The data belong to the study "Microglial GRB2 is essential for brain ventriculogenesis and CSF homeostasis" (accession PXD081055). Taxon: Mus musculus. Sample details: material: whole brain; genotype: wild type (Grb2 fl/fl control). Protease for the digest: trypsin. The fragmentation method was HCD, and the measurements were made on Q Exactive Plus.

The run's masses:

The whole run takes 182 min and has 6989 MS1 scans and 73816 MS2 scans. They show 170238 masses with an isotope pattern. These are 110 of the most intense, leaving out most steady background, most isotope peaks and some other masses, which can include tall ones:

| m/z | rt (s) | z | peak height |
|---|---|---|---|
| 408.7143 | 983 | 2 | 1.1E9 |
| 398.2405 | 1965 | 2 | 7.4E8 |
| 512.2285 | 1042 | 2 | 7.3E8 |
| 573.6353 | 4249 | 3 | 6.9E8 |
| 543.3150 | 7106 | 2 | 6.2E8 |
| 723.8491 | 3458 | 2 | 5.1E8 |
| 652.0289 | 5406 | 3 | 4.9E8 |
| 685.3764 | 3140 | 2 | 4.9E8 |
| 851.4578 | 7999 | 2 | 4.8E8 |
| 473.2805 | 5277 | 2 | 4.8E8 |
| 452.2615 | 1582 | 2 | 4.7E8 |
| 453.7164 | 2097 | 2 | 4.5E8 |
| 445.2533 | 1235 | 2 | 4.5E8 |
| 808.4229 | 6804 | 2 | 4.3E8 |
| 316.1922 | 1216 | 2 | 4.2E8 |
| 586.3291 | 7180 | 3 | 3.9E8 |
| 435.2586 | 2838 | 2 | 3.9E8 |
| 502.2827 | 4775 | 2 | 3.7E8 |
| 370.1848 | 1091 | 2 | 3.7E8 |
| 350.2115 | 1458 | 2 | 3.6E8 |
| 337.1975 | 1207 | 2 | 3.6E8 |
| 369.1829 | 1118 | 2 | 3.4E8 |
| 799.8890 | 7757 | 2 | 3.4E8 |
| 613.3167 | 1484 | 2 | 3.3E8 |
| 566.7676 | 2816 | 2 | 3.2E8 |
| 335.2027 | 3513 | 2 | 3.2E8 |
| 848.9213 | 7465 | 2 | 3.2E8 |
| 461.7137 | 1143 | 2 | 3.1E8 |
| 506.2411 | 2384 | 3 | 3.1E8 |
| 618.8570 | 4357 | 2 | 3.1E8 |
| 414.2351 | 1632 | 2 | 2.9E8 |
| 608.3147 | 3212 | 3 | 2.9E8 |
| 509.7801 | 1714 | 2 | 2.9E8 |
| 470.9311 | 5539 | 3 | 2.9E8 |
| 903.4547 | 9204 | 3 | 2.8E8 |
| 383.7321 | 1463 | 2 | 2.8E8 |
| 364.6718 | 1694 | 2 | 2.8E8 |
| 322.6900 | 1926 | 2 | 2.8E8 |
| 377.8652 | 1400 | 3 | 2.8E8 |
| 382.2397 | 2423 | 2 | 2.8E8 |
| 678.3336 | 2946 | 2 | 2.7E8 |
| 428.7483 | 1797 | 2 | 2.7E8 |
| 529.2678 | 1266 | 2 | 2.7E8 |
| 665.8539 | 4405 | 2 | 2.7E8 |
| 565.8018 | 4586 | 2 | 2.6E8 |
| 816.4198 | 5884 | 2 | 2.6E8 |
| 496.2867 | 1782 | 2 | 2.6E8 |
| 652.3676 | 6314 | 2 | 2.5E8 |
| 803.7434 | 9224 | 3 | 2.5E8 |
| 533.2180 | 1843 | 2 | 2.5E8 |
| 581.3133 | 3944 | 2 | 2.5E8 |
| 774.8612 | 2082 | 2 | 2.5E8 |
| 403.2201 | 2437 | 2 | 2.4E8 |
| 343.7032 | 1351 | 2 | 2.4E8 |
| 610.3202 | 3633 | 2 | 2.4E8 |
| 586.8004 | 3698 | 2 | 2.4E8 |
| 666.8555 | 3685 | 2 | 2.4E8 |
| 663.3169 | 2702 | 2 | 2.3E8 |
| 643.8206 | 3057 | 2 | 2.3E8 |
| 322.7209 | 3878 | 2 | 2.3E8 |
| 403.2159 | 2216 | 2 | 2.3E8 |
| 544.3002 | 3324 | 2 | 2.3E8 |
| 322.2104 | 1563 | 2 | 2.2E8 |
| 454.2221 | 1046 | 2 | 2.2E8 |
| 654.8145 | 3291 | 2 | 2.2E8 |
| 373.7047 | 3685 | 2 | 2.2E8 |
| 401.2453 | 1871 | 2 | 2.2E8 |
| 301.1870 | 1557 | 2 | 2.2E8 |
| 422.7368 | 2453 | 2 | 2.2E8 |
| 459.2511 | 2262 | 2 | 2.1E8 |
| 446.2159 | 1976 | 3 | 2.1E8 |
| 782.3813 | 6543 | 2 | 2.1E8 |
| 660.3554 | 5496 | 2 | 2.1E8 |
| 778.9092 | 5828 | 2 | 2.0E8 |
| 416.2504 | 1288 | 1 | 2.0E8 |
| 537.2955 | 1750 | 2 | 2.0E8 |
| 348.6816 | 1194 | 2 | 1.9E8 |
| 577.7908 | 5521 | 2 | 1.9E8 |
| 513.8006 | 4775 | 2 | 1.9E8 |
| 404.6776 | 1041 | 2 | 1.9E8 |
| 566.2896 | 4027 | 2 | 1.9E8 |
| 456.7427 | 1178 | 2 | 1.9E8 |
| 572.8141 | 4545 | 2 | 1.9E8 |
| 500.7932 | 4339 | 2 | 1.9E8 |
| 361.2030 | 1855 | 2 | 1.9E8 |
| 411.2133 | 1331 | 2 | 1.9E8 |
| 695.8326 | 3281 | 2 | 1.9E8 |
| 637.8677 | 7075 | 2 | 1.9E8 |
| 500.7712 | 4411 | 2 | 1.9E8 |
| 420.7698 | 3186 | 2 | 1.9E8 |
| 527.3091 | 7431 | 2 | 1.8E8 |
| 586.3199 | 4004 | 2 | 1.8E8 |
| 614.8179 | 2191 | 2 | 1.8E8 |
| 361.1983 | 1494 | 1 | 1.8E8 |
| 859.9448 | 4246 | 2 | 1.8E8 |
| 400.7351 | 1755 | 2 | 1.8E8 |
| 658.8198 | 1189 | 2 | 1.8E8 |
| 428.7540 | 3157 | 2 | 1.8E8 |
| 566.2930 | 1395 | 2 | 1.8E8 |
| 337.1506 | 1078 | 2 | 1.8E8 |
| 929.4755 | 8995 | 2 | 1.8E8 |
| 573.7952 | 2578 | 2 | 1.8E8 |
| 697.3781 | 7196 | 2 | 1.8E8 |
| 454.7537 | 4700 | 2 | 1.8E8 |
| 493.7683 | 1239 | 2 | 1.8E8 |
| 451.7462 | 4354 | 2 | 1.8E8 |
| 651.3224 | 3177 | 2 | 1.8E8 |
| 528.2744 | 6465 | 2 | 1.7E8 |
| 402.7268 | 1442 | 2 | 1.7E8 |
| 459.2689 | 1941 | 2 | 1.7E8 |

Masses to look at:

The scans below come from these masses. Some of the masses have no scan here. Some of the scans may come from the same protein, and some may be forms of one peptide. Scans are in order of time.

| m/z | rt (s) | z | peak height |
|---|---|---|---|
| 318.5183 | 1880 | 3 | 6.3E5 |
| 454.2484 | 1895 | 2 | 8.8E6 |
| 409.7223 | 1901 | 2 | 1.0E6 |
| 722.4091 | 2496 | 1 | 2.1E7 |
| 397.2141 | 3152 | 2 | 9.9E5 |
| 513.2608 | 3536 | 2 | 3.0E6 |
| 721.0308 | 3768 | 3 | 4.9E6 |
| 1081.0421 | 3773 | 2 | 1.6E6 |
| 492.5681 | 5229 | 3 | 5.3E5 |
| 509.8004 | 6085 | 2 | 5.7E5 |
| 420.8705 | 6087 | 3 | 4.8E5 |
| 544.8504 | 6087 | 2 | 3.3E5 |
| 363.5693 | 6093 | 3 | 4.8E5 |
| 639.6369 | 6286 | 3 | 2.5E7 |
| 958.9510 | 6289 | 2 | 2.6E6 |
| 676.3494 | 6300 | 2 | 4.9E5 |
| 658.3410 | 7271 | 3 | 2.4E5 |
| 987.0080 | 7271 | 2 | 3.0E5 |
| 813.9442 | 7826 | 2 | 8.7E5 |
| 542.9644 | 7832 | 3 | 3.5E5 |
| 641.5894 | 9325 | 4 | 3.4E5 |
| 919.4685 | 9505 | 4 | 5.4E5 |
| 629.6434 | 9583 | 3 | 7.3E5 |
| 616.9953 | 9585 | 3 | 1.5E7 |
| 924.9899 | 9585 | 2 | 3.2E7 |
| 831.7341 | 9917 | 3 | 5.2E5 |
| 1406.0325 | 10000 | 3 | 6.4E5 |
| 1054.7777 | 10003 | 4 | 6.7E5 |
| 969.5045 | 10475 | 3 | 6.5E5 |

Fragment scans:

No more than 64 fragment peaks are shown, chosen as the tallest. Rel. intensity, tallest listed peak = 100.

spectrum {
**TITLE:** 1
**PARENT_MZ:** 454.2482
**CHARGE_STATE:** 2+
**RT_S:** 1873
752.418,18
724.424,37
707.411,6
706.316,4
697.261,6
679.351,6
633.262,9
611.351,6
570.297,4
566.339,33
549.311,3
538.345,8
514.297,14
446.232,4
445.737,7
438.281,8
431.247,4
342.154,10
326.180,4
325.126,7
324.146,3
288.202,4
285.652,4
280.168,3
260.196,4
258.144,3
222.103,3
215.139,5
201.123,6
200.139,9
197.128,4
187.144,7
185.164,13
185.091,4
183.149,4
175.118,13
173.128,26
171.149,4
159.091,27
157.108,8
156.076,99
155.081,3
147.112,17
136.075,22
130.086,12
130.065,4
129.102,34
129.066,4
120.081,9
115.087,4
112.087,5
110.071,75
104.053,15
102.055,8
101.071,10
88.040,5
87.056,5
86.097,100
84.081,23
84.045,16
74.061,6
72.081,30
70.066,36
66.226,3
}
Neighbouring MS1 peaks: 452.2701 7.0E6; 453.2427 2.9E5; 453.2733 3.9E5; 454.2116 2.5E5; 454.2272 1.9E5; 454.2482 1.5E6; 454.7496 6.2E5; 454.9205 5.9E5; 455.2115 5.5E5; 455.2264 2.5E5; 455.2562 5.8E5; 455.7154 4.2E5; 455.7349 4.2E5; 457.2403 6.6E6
First choice: RPIAQWH (75%); else something unlisted (25%)
Fragment matches: 70.066 = Imm-P, 84.045 = Imm-Q-NH3, 86.097 = Imm-L/I, 101.071 = Imm-Q, 110.071 = Imm-H, 112.087 = Imm-R-NH3, 156.076 = y1+, 159.091 = Imm-W, 324.146 = y2-H2O+, 342.154 = y2+, 438.281 = b4+, 445.737 = precursor-NH3++, 538.345 = a5+, 549.311 = b5-NH3+, 566.339 = b5+, 724.424 = a6+, 752.418 = b6+

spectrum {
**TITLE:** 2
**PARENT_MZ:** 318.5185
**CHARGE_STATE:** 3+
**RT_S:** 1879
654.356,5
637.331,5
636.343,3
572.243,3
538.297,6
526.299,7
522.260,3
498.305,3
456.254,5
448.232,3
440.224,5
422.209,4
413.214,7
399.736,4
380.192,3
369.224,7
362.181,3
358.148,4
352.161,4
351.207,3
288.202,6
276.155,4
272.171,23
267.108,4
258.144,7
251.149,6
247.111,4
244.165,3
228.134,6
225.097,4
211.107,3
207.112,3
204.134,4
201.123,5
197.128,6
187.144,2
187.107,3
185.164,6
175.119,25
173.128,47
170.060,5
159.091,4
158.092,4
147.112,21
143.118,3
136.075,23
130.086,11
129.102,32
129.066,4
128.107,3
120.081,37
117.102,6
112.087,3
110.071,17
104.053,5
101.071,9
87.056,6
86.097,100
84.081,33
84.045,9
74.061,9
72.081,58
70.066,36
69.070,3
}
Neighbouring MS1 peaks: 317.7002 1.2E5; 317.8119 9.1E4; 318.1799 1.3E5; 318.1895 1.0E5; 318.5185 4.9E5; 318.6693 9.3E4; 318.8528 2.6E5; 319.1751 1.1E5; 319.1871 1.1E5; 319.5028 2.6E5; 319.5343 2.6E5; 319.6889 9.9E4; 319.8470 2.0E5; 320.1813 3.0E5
First choice: SLVQIHEK (90%); else SIVQIHEK (10%)
Mass alone cannot separate the I and L versions.
Fragment matches under the best match: 72.081 = Imm-V, 74.061 = y1++, 84.045 = Imm-E-H2O, 84.081 = Imm-K-NH3, 86.097 = Imm-L/I, 101.071 = Imm-Q, 110.071 = Imm-H, 129.102 = y1-H2O+, 130.086 = y1-NH3+, 147.112 = y1+, 173.128 = a2+, 201.123 = b2+, 207.112 = y3++, 228.134 = VQ internal, 251.149 = IH internal, 258.144 = y2-H2O+, 267.108 = HE internal, 276.155 = y2+, 362.181 = IHE-H2O internal, 380.192 = IHE internal, 413.214 = y3+, 526.299 = y4+, 636.343 = y5-H2O+, 637.331 = y5-NH3+, 654.356 = y5+

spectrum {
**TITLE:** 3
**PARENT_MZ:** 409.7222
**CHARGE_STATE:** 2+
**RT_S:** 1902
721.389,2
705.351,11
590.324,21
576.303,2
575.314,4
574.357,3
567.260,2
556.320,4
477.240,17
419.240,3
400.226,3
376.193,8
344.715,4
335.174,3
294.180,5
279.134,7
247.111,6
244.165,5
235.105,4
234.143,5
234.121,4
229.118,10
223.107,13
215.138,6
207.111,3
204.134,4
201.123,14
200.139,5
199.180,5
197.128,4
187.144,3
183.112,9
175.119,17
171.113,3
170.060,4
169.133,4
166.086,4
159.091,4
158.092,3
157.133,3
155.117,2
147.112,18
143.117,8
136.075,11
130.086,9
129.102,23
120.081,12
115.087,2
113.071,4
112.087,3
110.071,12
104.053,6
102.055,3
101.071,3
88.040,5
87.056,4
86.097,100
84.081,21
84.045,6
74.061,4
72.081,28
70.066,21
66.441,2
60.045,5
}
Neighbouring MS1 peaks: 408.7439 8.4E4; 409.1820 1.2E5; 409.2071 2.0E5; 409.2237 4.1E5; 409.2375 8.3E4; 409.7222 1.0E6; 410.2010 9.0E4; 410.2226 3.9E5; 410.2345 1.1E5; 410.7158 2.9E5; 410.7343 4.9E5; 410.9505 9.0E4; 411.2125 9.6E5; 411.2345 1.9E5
First choice: LDLTSNR (95%)
Fragment matches: 60.045 = Imm-S, 74.061 = Imm-T, 86.097 = Imm-L/I, 87.056 = Imm-N, 88.040 = Imm-D, 112.087 = Imm-R-NH3, 158.092 = y1-NH3+, 175.119 = y1+, 201.123 = a2+, 229.118 = b2+, 376.193 = y3+, 477.240 = y4+, 590.324 = y5+, 705.351 = y6+

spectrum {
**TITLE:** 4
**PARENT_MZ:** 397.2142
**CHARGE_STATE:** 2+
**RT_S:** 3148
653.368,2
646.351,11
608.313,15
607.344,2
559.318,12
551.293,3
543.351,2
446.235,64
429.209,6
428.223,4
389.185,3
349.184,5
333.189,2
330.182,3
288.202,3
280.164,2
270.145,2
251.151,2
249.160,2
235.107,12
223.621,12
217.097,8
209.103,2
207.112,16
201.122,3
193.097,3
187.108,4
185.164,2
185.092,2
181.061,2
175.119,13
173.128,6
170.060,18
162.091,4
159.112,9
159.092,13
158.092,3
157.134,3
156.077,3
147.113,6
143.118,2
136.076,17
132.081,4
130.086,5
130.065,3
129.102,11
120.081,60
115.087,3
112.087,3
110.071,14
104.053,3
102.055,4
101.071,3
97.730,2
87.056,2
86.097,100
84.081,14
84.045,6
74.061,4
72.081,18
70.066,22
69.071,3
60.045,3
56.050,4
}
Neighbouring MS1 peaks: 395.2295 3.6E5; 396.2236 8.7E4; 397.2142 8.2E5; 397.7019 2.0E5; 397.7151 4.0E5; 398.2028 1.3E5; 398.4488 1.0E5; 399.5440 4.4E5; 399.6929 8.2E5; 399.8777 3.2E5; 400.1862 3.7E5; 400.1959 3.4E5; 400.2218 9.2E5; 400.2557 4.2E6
First choice: FSLPSSR (95%)
Fragment matches: 60.045 = Imm-S, 70.066 = Imm-P, 86.097 = Imm-L/I, 112.087 = Imm-R-NH3, 120.081 = Imm-F, 158.092 = y1-NH3+, 173.128 = SL-CO internal, 175.119 = y1+, 185.092 = PS internal, 201.122 = SL internal, 207.112 = a2+, 217.097 = b2-H2O+, 223.621 = y4++, 235.107 = b2+, 280.164 = y5++, 330.182 = b3-H2O+, 349.184 = y3+, 428.223 = y4-H2O+, 429.209 = y4-NH3+, 446.235 = y4+, 559.318 = y5+, 646.351 = y6+

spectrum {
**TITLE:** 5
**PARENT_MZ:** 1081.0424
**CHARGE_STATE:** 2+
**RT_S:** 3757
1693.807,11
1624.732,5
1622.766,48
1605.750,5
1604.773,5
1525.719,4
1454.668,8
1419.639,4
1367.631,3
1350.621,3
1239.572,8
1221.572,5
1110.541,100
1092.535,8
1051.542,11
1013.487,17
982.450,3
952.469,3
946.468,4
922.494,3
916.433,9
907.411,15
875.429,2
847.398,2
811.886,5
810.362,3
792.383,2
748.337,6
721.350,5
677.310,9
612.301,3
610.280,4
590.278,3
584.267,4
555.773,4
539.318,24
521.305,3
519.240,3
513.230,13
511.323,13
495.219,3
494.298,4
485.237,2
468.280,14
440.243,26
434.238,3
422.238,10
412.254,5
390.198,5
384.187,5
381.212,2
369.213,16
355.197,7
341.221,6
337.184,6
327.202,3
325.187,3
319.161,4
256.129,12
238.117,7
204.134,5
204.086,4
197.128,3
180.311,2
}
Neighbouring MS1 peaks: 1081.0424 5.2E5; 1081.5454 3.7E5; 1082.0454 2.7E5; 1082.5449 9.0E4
First choice: VPSALAPASQEPPPAASAEADGK (99%)
Fragment matches: 197.128 = b2+, 204.134 = y2+, 238.117 = PSA-H2O internal, 256.129 = PSA internal, 319.161 = y3+, 327.202 = a4+, 337.184 = b4-H2O+, 355.197 = b4+, 369.213 = PSAL internal, 384.187 = PASQ internal, 390.198 = y4+, 434.238 = PPPAA internal, 468.280 = b5+, 511.323 = a6+, 513.230 = PASQE internal, 519.240 = y5+, 521.305 = b6-H2O+, 539.318 = b6+, 555.773 = y12++, 590.278 = y6+, 610.280 = PASQEP internal, 677.310 = y7+, 748.337 = y8+, 811.886 = y17++, 847.398 = y18++, 916.433 = y10+, 922.494 = b10+, 1013.487 = y11+, 1051.542 = b11+, 1092.535 = y12-H2O+, 1110.541 = y12+, 1221.572 = y13-H2O+, 1239.572 = y13+, 1350.621 = y14-NH3+, 1367.631 = y14+, 1454.668 = y15+, 1525.719 = y16+, 1605.750 = y17-NH3+, 1622.766 = y17+, 1693.807 = y18+

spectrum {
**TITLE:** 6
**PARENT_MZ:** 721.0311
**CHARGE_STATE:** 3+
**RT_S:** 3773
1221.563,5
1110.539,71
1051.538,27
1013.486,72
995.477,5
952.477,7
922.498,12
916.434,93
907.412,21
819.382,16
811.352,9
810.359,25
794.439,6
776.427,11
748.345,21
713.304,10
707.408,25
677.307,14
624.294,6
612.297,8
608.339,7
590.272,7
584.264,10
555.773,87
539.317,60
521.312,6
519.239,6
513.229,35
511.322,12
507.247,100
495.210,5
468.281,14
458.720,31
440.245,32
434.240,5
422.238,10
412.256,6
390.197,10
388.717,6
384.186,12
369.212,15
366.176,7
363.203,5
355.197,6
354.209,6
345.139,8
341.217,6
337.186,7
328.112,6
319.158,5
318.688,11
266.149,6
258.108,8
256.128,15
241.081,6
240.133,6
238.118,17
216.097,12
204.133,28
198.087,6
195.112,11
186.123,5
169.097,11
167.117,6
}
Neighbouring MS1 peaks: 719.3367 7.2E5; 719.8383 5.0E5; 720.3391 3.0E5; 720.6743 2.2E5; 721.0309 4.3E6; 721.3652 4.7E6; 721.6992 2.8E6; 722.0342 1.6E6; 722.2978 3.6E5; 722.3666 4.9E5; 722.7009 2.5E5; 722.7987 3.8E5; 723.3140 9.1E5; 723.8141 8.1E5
Same neutral mass as scan 5, at another charge and at about the same time. Recurring here: scan 5's y5+, y6+, y7+, y8+, y10+, y11+, y12+ and y12++.
First choice: VPSALAPASQEPPPAASAEADGK (98%)
Fragment matches: 167.117 = PP-CO internal, 169.097 = AP internal, 186.123 = y2-H2O+, 195.112 = PP internal, 198.087 = SQ-H2O internal, 204.133 = y2+, 216.097 = SQ internal, 238.118 = PSA-H2O internal, 240.133 = APA internal, 256.128 = PSA internal, 258.108 = QE internal, 266.149 = b3-H2O+, 319.158 = y3+, 337.186 = b4-H2O+, 345.139 = SQE internal, 355.197 = b4+, 363.203 = PPPA internal, 369.212 = PSAL internal, 384.186 = PASQ internal, 390.197 = y4+, 434.240 = PPPAA internal, 440.245 = PSALA internal, 458.720 = y10++, 468.281 = b5+, 507.247 = y11++, 511.322 = a6+, 513.229 = PASQE internal, 519.239 = y5+, 539.317 = b6+, 555.773 = y12++, 590.272 = y6+, 677.307 = y7+, 707.408 = b8+, 748.345 = y8+, 776.427 = b9-H2O+, 794.439 = b9+, 819.382 = y9+, 916.434 = y10+, 922.498 = b10+, 995.477 = y11-H2O+, 1013.486 = y11+, 1051.538 = b11+, 1110.539 = y12+, 1221.563 = y13-H2O+

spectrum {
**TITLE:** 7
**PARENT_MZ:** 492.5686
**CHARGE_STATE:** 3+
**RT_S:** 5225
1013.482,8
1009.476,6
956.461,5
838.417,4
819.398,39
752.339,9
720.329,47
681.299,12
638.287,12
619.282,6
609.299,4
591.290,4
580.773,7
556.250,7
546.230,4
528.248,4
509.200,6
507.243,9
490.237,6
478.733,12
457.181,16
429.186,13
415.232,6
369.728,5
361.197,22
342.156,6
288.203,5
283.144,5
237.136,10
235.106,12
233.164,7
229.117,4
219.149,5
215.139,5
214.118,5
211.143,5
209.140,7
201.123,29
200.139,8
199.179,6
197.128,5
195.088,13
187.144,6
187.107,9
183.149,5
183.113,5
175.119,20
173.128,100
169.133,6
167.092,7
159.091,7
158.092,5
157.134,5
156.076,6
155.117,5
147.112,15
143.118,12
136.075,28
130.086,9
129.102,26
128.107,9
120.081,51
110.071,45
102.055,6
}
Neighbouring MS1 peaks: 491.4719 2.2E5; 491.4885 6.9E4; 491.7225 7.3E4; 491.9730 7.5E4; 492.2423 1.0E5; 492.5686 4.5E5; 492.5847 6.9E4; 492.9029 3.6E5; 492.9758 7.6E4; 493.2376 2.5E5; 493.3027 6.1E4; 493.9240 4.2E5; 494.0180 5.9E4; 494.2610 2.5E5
First choice: TVDFGHVTEEWR (99%)
Fragment matches: 102.055 = Imm-E, 110.071 = Imm-H, 120.081 = Imm-F, 158.092 = y1-NH3+, 159.091 = Imm-W, 167.092 = GH-CO internal, 173.128 = a2+, 175.119 = y1+, 183.113 = b2-H2O+, 195.088 = GH internal, 201.123 = b2+, 209.140 = HV-CO internal, 237.136 = HV internal, 342.156 = FGH internal, 361.197 = y2+, 457.181 = DFGH internal, 478.733 = y7++, 490.237 = y3+, 507.243 = y8++, 580.773 = y9++, 619.282 = y4+, 638.287 = y10++, 720.329 = y5+, 819.398 = y6+, 956.461 = y7+, 1013.482 = y8+

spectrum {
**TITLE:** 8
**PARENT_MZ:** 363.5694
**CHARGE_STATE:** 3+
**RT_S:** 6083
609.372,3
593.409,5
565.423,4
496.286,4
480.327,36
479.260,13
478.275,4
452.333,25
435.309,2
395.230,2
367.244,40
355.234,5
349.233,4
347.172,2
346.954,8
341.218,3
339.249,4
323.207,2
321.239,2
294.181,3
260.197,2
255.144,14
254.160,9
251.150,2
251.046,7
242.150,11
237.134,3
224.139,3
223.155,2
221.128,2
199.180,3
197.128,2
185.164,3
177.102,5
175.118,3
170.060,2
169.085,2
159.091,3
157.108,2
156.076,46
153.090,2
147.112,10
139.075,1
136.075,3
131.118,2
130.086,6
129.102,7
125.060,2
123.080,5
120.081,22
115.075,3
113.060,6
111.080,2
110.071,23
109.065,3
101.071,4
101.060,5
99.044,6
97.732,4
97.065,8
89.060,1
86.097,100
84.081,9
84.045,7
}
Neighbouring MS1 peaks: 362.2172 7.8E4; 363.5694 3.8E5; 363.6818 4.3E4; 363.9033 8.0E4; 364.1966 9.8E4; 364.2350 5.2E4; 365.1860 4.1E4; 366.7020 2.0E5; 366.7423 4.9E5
First choice: RPLILQLVH (99%)
Fragment matches: 84.045 = Imm-Q-NH3, 86.097 = Imm-L/I, 101.071 = Imm-Q, 110.071 = Imm-H, 156.076 = y1+, 175.118 = b3-H2O++, 237.134 = b2-NH3+, 242.150 = LQ internal, 254.160 = b2+, 255.144 = y2+, 339.249 = a3+, 341.218 = QLV internal, 349.233 = b3-H2O+, 355.234 = ILQ internal, 367.244 = b3+, 452.333 = a4+, 478.275 = y4-H2O+, 479.260 = y4-NH3+, 480.327 = b4+, 496.286 = y4+, 593.409 = b5+, 609.372 = y5+

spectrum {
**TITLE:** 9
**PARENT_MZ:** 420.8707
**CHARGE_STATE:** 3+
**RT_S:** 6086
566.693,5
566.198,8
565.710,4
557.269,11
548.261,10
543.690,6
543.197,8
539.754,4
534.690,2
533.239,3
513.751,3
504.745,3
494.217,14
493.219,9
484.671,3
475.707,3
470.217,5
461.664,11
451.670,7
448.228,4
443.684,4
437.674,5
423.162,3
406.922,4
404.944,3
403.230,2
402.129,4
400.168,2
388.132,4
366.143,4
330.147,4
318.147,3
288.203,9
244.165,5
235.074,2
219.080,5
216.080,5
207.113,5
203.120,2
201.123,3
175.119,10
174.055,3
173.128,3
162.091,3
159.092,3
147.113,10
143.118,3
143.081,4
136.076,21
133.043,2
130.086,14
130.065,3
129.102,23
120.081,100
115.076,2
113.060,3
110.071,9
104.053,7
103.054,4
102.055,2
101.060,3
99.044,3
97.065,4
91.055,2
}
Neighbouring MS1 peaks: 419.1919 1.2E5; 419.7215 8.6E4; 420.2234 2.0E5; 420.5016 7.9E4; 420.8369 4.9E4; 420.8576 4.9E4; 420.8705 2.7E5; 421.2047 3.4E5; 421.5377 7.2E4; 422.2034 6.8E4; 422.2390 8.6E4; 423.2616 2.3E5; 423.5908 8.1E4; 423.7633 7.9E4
First choice: no reliable match

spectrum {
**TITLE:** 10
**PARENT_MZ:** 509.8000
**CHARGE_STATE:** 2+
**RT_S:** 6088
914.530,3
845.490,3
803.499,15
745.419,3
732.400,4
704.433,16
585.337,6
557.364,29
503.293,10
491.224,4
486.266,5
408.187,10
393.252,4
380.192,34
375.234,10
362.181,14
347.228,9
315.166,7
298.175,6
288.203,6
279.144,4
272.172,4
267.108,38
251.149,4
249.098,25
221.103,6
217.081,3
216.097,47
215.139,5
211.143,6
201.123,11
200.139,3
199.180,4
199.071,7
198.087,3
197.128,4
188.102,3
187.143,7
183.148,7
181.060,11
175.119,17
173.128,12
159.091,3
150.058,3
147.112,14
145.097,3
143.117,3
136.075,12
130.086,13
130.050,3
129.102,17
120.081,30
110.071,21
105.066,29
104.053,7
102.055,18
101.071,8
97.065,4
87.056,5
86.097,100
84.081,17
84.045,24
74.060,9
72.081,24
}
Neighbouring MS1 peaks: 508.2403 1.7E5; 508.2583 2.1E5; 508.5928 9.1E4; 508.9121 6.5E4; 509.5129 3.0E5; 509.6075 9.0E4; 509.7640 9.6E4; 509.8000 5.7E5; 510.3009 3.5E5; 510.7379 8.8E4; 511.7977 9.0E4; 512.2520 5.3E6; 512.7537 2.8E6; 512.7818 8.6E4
First choice: SQVFPLSLK (99%)
Fragment matches: 72.081 = Imm-V, 84.045 = Imm-Q-NH3, 84.081 = Imm-K-NH3, 86.097 = Imm-L/I, 101.071 = Imm-Q, 120.081 = Imm-F, 129.102 = y1-H2O+, 130.086 = y1-NH3+, 147.112 = y1+, 173.128 = LS-CO internal, 183.148 = PL-CO internal, 188.102 = a2+, 198.087 = b2-H2O+, 199.071 = b2-NH3+, 201.123 = LS internal, 211.143 = PL internal, 216.097 = b2+, 298.175 = PLS internal, 315.166 = b3+, 347.228 = y3+, 393.252 = y7-H2O++, 557.364 = y5+, 704.433 = y6+, 803.499 = y7+, 914.530 = y8-NH3+

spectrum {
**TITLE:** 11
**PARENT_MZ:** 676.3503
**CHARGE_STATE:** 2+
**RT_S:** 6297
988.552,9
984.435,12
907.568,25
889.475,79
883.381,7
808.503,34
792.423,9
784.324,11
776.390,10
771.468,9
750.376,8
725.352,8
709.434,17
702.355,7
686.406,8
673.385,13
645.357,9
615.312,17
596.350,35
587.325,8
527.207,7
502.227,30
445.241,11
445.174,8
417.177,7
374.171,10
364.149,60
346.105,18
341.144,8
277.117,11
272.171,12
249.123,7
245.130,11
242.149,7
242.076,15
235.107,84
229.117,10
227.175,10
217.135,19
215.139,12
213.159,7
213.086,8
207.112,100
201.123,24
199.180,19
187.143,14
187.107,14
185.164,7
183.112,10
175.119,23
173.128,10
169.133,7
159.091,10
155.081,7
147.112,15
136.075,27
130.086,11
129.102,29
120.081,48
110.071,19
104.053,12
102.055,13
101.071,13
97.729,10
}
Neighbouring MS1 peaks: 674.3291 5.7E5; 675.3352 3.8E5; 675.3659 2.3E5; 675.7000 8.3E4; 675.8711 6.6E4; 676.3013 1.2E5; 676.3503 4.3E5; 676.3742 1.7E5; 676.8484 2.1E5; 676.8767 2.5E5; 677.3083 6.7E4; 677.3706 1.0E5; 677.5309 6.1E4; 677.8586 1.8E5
First choice: SFEVPFEQIQK (99%)
Fragment matches: 101.071 = Imm-Q, 102.055 = Imm-E, 120.081 = Imm-F, 129.102 = y1-H2O+, 130.086 = y1-NH3+, 147.112 = y1+, 207.112 = a2+, 235.107 = b2+, 364.149 = b3+, 374.171 = PFE internal, 445.241 = y7++, 502.227 = PFEQ internal, 615.312 = PFEQI internal, 645.357 = y5+, 792.423 = y6+, 889.475 = y7+, 988.552 = y8+

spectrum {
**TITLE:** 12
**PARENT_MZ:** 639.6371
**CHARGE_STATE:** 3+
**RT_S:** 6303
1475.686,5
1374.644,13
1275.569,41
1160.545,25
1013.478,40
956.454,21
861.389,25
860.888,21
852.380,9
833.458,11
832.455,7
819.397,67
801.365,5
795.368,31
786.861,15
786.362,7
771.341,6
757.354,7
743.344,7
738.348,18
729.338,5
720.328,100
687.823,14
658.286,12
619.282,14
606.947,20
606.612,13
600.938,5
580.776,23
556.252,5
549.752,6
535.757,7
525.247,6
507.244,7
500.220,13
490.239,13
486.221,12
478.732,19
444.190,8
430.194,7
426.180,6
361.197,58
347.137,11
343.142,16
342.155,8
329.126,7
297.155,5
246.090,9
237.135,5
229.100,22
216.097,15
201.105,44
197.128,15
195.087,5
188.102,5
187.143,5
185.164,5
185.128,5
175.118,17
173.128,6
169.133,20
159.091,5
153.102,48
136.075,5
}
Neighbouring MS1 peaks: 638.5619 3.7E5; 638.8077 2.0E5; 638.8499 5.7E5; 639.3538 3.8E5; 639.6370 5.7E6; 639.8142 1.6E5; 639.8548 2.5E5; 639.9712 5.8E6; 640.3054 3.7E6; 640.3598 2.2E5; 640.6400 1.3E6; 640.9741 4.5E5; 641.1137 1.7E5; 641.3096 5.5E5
Compared with scan 7, the neutral mass is about 441.21 Da heavier. The peaks in common include scan 7's y4+, y5+, y6+, y7+, y7++, y8+, y8++ and y9++.
First choice: VPMNTVDFGHVTEEWR (99%)
Fragment matches: 159.091 = Imm-W, 169.133 = a2+, 175.118 = y1+, 188.102 = NT-CO internal, 195.087 = GH internal, 197.128 = b2+, 201.105 = PM-CO internal, 216.097 = NT internal, 229.100 = PM internal, 237.135 = HV internal, 246.090 = MN internal, 329.126 = MNT-H2O internal, 342.155 = FGH internal, 343.142 = PMN internal, 347.137 = MNT internal, 361.197 = y2+, 430.194 = NTVD internal, 444.190 = PMNT internal, 478.732 = y7++, 490.239 = y3+, 507.244 = y8++, 525.247 = b5-H2O+, 549.752 = b10++, 580.776 = y9++, 606.612 = y15+++, 606.947 = y15+++ M+1, 619.282 = y4+, 658.286 = PMNTVD internal, 687.823 = y11++, 720.328 = y5+, 729.338 = y12-H2O++, 738.348 = y12++, 757.354 = b7+, 786.362 = y13-H2O++, 786.861 = y13-NH3++, 795.368 = y13++, 819.397 = y6+, 852.380 = y14-NH3++, 860.888 = y14++, 861.389 = y14++ M+1, 956.454 = y7+, 1013.478 = y8+, 1160.545 = y9+, 1275.569 = y10+, 1374.644 = y11+, 1475.686 = y12+

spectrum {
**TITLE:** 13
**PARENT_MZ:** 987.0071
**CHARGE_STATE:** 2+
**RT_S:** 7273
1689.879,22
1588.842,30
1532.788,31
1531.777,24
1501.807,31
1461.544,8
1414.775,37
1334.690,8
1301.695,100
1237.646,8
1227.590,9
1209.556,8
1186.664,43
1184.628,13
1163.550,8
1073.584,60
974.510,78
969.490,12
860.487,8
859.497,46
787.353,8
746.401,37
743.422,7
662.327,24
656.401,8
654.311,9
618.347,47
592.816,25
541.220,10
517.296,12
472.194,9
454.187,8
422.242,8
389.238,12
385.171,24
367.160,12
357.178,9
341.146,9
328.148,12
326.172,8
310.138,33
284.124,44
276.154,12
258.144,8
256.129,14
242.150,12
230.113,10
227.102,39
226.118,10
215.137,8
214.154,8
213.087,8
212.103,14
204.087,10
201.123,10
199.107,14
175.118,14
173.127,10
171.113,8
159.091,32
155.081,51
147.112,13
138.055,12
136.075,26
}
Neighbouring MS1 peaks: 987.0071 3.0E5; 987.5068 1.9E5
First choice: GPETSSLDLVDIQTQLEK (99%)
Fragment matches: 147.112 = y1+, 155.081 = b2+, 173.127 = SL-CO internal, 199.107 = PE-CO internal, 201.123 = SL internal, 212.103 = QT-H2O internal, 214.154 = IQ-CO internal, 227.102 = PE internal, 230.113 = QT internal, 242.150 = IQ internal, 256.129 = a3+, 258.144 = y2-H2O+, 276.154 = y2+, 284.124 = b3+, 310.138 = PET-H2O internal, 328.148 = PET internal, 357.178 = a4+, 367.160 = b4-H2O+, 385.171 = b4+, 389.238 = y3+, 454.187 = b5-H2O+, 517.296 = y4+, 541.220 = b6-H2O+, 618.347 = y5+, 654.311 = b7-H2O+, 746.401 = y6+, 787.353 = b8+, 859.497 = y7+, 974.510 = y8+, 1073.584 = y9+, 1186.664 = y10+, 1301.695 = y11+, 1414.775 = y12+, 1501.807 = y13+, 1588.842 = y14+, 1689.879 = y15+

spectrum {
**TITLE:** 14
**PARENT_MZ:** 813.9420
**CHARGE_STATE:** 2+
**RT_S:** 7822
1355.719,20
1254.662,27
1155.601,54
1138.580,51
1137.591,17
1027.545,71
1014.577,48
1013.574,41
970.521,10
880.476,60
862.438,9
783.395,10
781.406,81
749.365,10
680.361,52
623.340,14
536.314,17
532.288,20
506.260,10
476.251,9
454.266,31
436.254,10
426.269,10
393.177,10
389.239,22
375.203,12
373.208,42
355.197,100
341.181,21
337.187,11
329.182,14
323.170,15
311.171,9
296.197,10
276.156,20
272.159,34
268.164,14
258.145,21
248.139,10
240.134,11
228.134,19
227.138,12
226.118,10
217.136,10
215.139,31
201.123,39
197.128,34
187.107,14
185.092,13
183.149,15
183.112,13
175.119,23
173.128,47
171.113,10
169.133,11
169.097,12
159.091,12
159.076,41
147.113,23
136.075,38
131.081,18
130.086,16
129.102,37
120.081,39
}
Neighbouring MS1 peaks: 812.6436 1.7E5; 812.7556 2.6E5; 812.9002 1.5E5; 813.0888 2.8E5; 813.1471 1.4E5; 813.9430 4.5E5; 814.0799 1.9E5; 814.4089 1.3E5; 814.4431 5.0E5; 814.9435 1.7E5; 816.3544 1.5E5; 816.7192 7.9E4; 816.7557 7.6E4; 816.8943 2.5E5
First choice: SALTVQFVTGSFIEK (99%)
Fragment matches: 120.081 = Imm-F, 129.102 = y1-H2O+, 130.086 = y1-NH3+, 131.081 = a2+, 147.113 = y1+, 159.076 = b2+, 173.128 = TV-CO internal, 183.112 = TV-H2O internal, 197.128 = LT-H2O internal, 201.123 = TV internal, 215.139 = LT internal, 228.134 = VQ internal, 258.145 = y2-H2O+, 272.159 = b3+, 276.156 = y2+, 311.171 = TVQ-H2O internal, 329.182 = TVQ internal, 355.197 = b4-H2O+, 373.208 = b4+, 375.203 = VQF internal, 389.239 = y3+, 393.177 = TGSF internal, 454.266 = b5-H2O+, 476.251 = TVQF internal, 623.340 = y5+, 680.361 = y6+, 781.406 = y7+, 880.476 = y8+, 1027.545 = y9+, 1137.591 = y10-H2O+, 1138.580 = y10-NH3+, 1155.601 = y10+, 1254.662 = y11+, 1355.719 = y12+

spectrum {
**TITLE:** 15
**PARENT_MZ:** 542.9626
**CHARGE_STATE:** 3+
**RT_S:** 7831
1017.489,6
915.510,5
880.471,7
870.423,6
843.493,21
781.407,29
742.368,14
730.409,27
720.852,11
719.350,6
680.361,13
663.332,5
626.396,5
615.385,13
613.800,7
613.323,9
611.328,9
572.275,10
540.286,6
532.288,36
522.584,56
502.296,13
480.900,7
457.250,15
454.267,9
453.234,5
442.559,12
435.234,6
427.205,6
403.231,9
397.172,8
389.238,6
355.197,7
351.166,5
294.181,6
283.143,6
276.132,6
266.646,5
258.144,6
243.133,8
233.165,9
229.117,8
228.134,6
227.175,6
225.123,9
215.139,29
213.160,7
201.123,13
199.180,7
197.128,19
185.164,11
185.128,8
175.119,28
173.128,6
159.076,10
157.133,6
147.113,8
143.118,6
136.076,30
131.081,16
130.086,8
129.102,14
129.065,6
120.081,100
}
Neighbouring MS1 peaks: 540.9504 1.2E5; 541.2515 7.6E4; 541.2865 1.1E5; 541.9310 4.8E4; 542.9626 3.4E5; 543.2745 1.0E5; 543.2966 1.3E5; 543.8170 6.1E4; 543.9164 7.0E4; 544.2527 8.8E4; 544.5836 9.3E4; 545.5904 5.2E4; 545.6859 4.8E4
Same neutral mass as scan 14, at another charge and at about the same time. Shared peaks include that scan's b2+, y1+, y3+, y6+, y7+ and y8+.
First choice: SALTVQFVTGSFIEK (90%)
Fragment matches: 120.081 = Imm-F, 129.102 = y1-H2O+, 130.086 = y1-NH3+, 131.081 = a2+, 147.113 = y1+, 159.076 = b2+, 258.144 = y2-H2O+, 355.197 = b4-H2O+, 389.238 = y3+, 454.267 = b5-H2O+, 663.332 = y6-NH3+, 680.361 = y6+, 781.407 = y7+, 880.471 = y8+

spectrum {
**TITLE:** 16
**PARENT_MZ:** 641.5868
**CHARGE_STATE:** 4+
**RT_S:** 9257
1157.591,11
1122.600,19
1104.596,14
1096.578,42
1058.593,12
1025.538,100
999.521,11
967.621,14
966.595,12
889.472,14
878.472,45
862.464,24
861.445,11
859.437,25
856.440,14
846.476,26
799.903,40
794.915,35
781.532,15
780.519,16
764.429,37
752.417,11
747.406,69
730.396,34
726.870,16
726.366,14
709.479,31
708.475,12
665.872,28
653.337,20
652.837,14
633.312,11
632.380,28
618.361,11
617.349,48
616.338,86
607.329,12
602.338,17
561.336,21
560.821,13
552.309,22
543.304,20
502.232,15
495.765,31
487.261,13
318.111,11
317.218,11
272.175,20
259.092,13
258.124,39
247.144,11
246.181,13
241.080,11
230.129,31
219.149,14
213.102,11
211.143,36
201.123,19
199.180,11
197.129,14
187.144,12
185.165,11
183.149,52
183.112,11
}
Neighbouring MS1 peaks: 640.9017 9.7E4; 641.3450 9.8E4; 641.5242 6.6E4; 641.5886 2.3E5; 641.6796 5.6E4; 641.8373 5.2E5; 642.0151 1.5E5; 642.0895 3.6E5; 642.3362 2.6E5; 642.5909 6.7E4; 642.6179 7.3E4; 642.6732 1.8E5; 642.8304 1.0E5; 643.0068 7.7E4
First choice: RPIAQWHTLQVEEEVDAMLAVK (99%)
Fragment matches: 246.181 = y2+, 317.218 = y3+, 318.111 = DAM internal, 487.261 = b12+++, 495.765 = b8++, 543.304 = b9-H2O++, 552.309 = b9++, 561.336 = y5+, 607.329 = b10-H2O++, 616.338 = b10++, 632.380 = y6+, 665.872 = b11++, 730.396 = b12++, 747.406 = y7+, 752.417 = b6+, 794.915 = b13++, 846.476 = y8+, 859.437 = b14++, 889.472 = b7+

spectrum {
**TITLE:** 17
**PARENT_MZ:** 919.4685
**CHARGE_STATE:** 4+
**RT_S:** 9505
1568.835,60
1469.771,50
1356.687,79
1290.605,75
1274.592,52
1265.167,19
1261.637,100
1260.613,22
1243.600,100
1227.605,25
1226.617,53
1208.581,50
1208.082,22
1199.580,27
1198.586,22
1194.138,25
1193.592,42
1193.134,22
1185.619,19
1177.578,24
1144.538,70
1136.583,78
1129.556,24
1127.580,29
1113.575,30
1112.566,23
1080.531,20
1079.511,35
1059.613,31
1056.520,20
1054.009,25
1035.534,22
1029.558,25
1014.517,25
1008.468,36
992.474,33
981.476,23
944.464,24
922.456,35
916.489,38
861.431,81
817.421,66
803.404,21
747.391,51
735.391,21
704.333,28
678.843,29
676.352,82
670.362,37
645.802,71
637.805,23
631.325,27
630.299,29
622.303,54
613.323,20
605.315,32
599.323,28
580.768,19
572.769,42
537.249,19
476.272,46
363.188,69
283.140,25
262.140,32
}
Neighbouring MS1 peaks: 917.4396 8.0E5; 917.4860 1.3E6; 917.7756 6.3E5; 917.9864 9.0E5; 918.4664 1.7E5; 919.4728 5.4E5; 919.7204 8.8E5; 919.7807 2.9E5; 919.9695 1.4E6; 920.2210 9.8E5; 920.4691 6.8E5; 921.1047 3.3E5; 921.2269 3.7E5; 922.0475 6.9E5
First choice: MLAEDELRDAVLLVFANKQDLPNAM(+15.99)NAAEITDK (99%)
Fragment matches: 262.140 = y2+, 283.140 = PNA internal, 363.188 = y3+, 476.272 = y4+, 537.249 = b9++, 572.769 = b10++, 605.315 = y5+, 622.303 = b11++, 630.299 = y17+++, 645.802 = y12++, 676.352 = y6+, 678.843 = b12++, 735.391 = b13++, 747.391 = y7+, 861.431 = y8+, 944.464 = y9-CH4SO+, 1008.468 = y9+, 1054.009 = y19++, 1079.511 = y10+, 1127.580 = b20-H2O++, 1129.556 = y11-CH4SO+, 1136.583 = b20++, 1144.538 = b10+, 1193.134 = b21++, 1243.600 = b11+, 1290.605 = y12+, 1356.687 = b12+, 1469.771 = b13+, 1568.835 = b14+

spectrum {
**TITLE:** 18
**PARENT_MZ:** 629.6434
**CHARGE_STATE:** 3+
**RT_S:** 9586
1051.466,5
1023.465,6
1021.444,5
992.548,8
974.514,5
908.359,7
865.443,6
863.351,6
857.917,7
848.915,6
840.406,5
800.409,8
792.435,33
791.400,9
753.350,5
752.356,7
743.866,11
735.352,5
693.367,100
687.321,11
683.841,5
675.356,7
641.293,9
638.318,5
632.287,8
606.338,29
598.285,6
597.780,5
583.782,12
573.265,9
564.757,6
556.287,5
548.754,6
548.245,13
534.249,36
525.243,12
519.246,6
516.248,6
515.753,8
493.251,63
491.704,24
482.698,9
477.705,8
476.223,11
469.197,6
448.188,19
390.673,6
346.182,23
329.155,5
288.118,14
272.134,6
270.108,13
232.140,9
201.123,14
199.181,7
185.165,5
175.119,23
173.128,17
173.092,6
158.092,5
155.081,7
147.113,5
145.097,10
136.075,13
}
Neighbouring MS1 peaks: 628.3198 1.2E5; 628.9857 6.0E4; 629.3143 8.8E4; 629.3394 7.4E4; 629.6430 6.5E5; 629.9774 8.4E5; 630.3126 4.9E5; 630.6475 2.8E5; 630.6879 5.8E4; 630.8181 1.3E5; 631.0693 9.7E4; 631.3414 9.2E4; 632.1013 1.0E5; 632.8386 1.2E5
First choice: ATDLLLDDSLVSLFGNR, carrying a calcium ion in place of two protons (+37.947 Da) at an undetermined site (90%)
Fragment matches: 145.097 = a2+, 155.081 = b2-H2O+, 158.092 = y1-NH3+, 173.092 = b2+, 173.128 = SL-CO internal, 175.119 = y1+, 201.123 = SL internal, 270.108 = b3-H2O+, 272.134 = y2-NH3+, 288.118 = b3+, 329.155 = y3-NH3+, 346.182 = y3+, 476.223 = y4-NH3+, 493.251 = y4+, 564.757 = y10-NH3++, 573.265 = y10++, 606.338 = y5+, 675.356 = y6-H2O+, 687.321 = y12++, 693.367 = y6+, 735.352 = y13-NH3++, 743.866 = y13++, 791.400 = y14-H2O++, 792.435 = y7+, 800.409 = y14++, 848.915 = y15-H2O++, 857.917 = y15++, 992.548 = y9+

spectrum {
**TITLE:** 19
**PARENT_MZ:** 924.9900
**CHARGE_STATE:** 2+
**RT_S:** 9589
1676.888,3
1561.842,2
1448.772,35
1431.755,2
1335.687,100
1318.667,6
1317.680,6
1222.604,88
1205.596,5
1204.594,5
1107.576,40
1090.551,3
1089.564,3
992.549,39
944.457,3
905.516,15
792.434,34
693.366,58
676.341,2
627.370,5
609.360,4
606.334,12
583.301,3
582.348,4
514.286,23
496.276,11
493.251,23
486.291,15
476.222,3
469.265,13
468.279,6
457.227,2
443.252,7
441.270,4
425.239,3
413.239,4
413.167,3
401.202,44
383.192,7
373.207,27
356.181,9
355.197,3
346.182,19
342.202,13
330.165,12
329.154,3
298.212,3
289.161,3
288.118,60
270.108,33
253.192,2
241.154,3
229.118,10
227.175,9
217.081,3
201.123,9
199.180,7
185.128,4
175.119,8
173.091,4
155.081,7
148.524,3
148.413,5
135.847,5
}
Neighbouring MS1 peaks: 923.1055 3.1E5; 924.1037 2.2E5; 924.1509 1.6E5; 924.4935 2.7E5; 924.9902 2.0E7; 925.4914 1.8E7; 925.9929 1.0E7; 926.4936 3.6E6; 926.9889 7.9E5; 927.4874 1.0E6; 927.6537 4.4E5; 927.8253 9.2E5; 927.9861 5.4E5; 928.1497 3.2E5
Relative to scan 18, the neutral mass is about 37.94 Da lighter. Recurring here: that scan's b3+, y1+, y3+, y4+, y5+, y6+, y7+ and y9+.
First choice: ATDLLLDDSLVSLFGNR (99%)
Fragment matches: 155.081 = b2-H2O+, 173.091 = b2+, 175.119 = y1+, 199.180 = LL-CO internal, 201.123 = SL internal, 217.081 = TD internal, 227.175 = LL internal, 229.118 = DL internal, 270.108 = b3-H2O+, 288.118 = b3+, 289.161 = y2+, 329.154 = y3-NH3+, 330.165 = TDL internal, 342.202 = DLL internal, 346.182 = y3+, 373.207 = a4+, 383.192 = b4-H2O+, 401.202 = b4+, 443.252 = TDLL internal, 457.227 = LLDD internal, 476.222 = y4-NH3+, 486.291 = a5+, 493.251 = y4+, 496.276 = b5-H2O+, 514.286 = b5+, 606.334 = y5+, 609.360 = b6-H2O+, 627.370 = b6+, 676.341 = y6-NH3+, 693.366 = y6+, 792.434 = y7+, 905.516 = y8+, 944.457 = b9+, 992.549 = y9+, 1089.564 = y10-H2O+, 1090.551 = y10-NH3+, 1107.576 = y10+, 1204.594 = y11-H2O+, 1205.596 = y11-H2O+ M+1, 1222.604 = y11+, 1317.680 = y12-H2O+, 1318.667 = y12-NH3+, 1335.687 = y12+, 1431.755 = y13-NH3+, 1448.772 = y13+, 1561.842 = y14+, 1676.888 = y15+

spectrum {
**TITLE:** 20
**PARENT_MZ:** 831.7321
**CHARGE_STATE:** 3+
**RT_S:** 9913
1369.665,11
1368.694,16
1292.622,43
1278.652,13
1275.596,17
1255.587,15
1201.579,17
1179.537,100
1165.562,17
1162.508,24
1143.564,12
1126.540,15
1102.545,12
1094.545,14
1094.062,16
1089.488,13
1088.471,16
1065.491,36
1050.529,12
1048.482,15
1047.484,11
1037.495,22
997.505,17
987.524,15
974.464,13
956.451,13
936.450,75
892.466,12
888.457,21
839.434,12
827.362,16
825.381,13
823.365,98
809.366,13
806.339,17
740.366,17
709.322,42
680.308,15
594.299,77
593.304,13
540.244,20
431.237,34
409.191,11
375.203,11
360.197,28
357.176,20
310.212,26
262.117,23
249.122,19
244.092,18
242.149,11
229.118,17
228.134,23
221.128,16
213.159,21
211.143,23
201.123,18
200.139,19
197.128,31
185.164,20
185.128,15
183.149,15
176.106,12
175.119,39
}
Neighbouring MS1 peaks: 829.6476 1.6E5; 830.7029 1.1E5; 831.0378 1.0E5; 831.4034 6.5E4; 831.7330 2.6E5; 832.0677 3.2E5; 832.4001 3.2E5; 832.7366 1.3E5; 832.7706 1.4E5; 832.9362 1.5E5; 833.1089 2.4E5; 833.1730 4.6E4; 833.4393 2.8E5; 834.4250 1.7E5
First choice: FTSC(+57.02)IAFFNILNELNDYAGQR (99%)
Fragment matches: 175.119 = y1+, 185.128 = IA internal, 200.139 = NI-CO internal, 221.128 = a2+, 228.134 = NI internal, 244.092 = NE internal, 249.122 = b2+, 262.117 = FN internal, 357.176 = LNE internal, 360.197 = y3+, 375.203 = FNI internal, 431.237 = y4+, 594.299 = y5+, 680.308 = b6+, 709.322 = y6+, 806.339 = y7-NH3+, 809.366 = b7-H2O+, 823.365 = y7+, 827.362 = b7+, 936.450 = y8+, 1047.484 = y9-H2O+, 1065.491 = y9+, 1088.471 = b9+, 1162.508 = y10-NH3+, 1179.537 = y10+, 1201.579 = b10+, 1275.596 = y11-NH3+, 1292.622 = y11+

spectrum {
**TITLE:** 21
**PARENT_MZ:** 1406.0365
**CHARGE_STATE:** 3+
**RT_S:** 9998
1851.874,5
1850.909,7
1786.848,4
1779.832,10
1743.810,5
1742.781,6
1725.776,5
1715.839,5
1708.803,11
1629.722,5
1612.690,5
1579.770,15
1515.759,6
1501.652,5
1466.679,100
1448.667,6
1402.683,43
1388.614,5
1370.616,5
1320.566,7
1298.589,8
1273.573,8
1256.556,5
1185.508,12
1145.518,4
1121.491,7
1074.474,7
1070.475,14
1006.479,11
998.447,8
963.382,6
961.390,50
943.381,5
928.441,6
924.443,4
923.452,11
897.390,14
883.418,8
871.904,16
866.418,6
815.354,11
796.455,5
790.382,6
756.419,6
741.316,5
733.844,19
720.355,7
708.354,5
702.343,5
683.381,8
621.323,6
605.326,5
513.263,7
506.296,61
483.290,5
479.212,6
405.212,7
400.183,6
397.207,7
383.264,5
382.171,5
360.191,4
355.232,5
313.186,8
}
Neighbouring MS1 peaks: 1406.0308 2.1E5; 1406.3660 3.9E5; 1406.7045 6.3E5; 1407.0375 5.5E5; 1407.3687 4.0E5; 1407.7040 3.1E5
First choice: LQYSLDYDFQNNQLLVGIIQAAELPALDM(+15.99)GGTSDPYVK (99%)
Fragment matches: 313.186 = IQA internal, 355.232 = QLL internal, 360.191 = PYV internal, 383.264 = LLVG internal, 397.207 = PALD internal, 400.183 = QAAE internal, 405.212 = b3+, 479.212 = YSLD internal, 506.296 = y4+, 605.326 = b5+, 621.323 = y5+, 702.343 = b6-H2O+, 708.354 = y6+, 720.355 = b6+, 733.844 = y14++, 790.382 = y15++, 866.418 = y8+, 883.418 = b7+, 923.452 = y9+, 998.447 = b8+, 1006.479 = y10-CH4SO+, 1070.475 = y10+, 1145.518 = b9+, 1185.508 = y11+, 1256.556 = b10-NH3+, 1273.573 = b10+, 1298.589 = y12+, 1402.683 = y14-CH4SO+, 1448.667 = y14-H2O+, 1466.679 = y14+, 1501.652 = b12+, 1515.759 = y15-CH4SO+, 1579.770 = y15+, 1612.690 = b13-NH3+, 1629.722 = b13+, 1708.803 = y16+, 1715.839 = y17-CH4SO+, 1725.776 = b14-NH3+, 1742.781 = b14+, 1779.832 = y17+, 1850.909 = y18+

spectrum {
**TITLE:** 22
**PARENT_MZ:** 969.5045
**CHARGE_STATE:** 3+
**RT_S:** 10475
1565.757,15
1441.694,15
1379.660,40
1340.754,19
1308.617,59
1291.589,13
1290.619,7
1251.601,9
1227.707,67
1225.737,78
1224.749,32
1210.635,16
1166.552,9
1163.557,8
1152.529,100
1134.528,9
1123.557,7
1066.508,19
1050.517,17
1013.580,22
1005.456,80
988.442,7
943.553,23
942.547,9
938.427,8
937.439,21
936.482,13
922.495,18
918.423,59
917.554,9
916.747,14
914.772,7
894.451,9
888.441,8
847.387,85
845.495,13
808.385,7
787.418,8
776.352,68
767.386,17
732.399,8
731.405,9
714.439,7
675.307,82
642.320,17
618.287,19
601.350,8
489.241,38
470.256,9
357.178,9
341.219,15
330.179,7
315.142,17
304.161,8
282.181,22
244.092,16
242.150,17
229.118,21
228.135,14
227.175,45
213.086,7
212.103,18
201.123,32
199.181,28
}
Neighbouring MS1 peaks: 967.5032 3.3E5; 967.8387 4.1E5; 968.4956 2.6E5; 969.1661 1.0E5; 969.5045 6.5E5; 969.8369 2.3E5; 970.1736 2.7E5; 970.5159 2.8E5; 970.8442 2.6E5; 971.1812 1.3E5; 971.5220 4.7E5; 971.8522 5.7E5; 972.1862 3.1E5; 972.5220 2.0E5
First choice: LLLSSSLVEAVDIWAGVFSAATGEGQER with an M+1 precursor (99%)
Fragment matches: 199.181 = a2+, 201.123 = LS internal, 227.175 = b2+, 228.135 = AGV internal, 229.118 = VE internal, 244.092 = GEG internal, 304.161 = y2+, 489.241 = y4+, 601.350 = b6+, 618.287 = y5+, 675.307 = y6+, 714.439 = b7+, 776.352 = y7+, 847.387 = y8+, 918.423 = y9+, 942.547 = b9+, 943.553 = b9+ M+1, 988.442 = y10-NH3+, 1005.456 = y10+, 1013.580 = b10+, 1134.528 = y11-H2O+, 1152.529 = y11+, 1251.601 = y12+, 1290.619 = y13-H2O+, 1291.589 = y13-NH3+, 1308.617 = y13+, 1340.754 = b13+, 1379.660 = y14+, 1565.757 = y15+

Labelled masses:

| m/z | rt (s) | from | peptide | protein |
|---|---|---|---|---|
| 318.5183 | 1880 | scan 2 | SLVQIHEK | Ube2q1 (or a close relative) |
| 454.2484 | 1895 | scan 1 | RPIAQWH (uncertain) | Syt1 (or a close relative), if the peptide is right |
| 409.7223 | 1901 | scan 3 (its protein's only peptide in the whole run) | LDLTSNR | Lrfn2 (or a close relative) (rests on one peptide) |
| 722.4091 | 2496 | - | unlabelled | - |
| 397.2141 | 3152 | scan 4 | FSLPSSR | Plxnc1 |
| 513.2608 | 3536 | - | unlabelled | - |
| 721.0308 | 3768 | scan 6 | VPSALAPASQEPPPAASAEADGK | Dnm1l |
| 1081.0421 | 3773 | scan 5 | VPSALAPASQEPPPAASAEADGK | Dnm1l |
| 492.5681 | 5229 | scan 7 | TVDFGHVTEEWR | Syt1 |
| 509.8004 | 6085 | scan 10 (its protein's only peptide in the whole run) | SQVFPLSLK | Plxnd1 (rests on one peptide) |
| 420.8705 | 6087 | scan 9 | unlabelled | - |
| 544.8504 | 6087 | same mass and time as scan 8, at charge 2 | RPLILQLVH | Dnm1l |
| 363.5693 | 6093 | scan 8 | RPLILQLVH | Dnm1l |
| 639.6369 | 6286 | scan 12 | VPMNTVDFGHVTEEWR | Syt1 |
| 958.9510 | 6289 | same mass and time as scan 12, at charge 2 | VPMNTVDFGHVTEEWR | Syt1 |
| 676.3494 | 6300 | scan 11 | SFEVPFEQIQK | Syt1 |
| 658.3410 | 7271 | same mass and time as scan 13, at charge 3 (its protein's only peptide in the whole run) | GPETSSLDLVDIQTQLEK | Pex5l (rests on one peptide) |
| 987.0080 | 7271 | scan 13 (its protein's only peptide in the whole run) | GPETSSLDLVDIQTQLEK | Pex5l (rests on one peptide) |
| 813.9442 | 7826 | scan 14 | SALTVQFVTGSFIEK | Rap2b |
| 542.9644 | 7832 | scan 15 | SALTVQFVTGSFIEK | Rap2b |
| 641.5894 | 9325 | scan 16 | RPIAQWHTLQVEEEVDAMLAVK | Syt1 |
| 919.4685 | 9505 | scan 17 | MLAEDELRDAVLLVFANKQDLPNAM(+15.99)NAAEITDK | Arf1 (or a close relative) |
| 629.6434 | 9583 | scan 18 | ATDLLLDDSLVSLFGNR plus a calcium ion in place of two protons (+37.947 Da), site not determined | Prdx5 |
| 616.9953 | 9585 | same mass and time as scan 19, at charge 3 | ATDLLLDDSLVSLFGNR | Prdx5 |
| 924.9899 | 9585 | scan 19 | ATDLLLDDSLVSLFGNR | Prdx5 |
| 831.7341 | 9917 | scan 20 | FTSC(+57.02)IAFFNILNELNDYAGQR | Fnbp1l |
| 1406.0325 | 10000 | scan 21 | LQYSLDYDFQNNQLLVGIIQAAELPALDM(+15.99)GGTSDPYVK | Syt1 |
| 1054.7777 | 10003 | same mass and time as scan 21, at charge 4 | LQYSLDYDFQNNQLLVGIIQAAELPALDM(+15.99)GGTSDPYVK | Syt1 |
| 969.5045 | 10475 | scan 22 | LLLSSSLVEAVDIWAGVFSAATGEGQER with an M+1 precursor | Plxnc1 |

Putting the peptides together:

- Scans 4 and 22: 2 peptides of Plexin-C1 (Plxnc1, Q9QZC2). These scans cover residues 293-320 and 723-729 of its 1574 residues.
- Scans 5, 6 and 8: 2 peptides of Dynamin-1-like protein (Dnm1l, Q8K1M6). These scans cover residues 61-69 and 536-558 of its 736 residues.
- Scans 7, 11, 12, 16 and 21: 5 peptides of Synaptotagmin-1 (Syt1, P46096). These scans cover residues 145-182, 245-260, 344-354 and 399-420 of its 421 residues. Scan 1 may belong here too.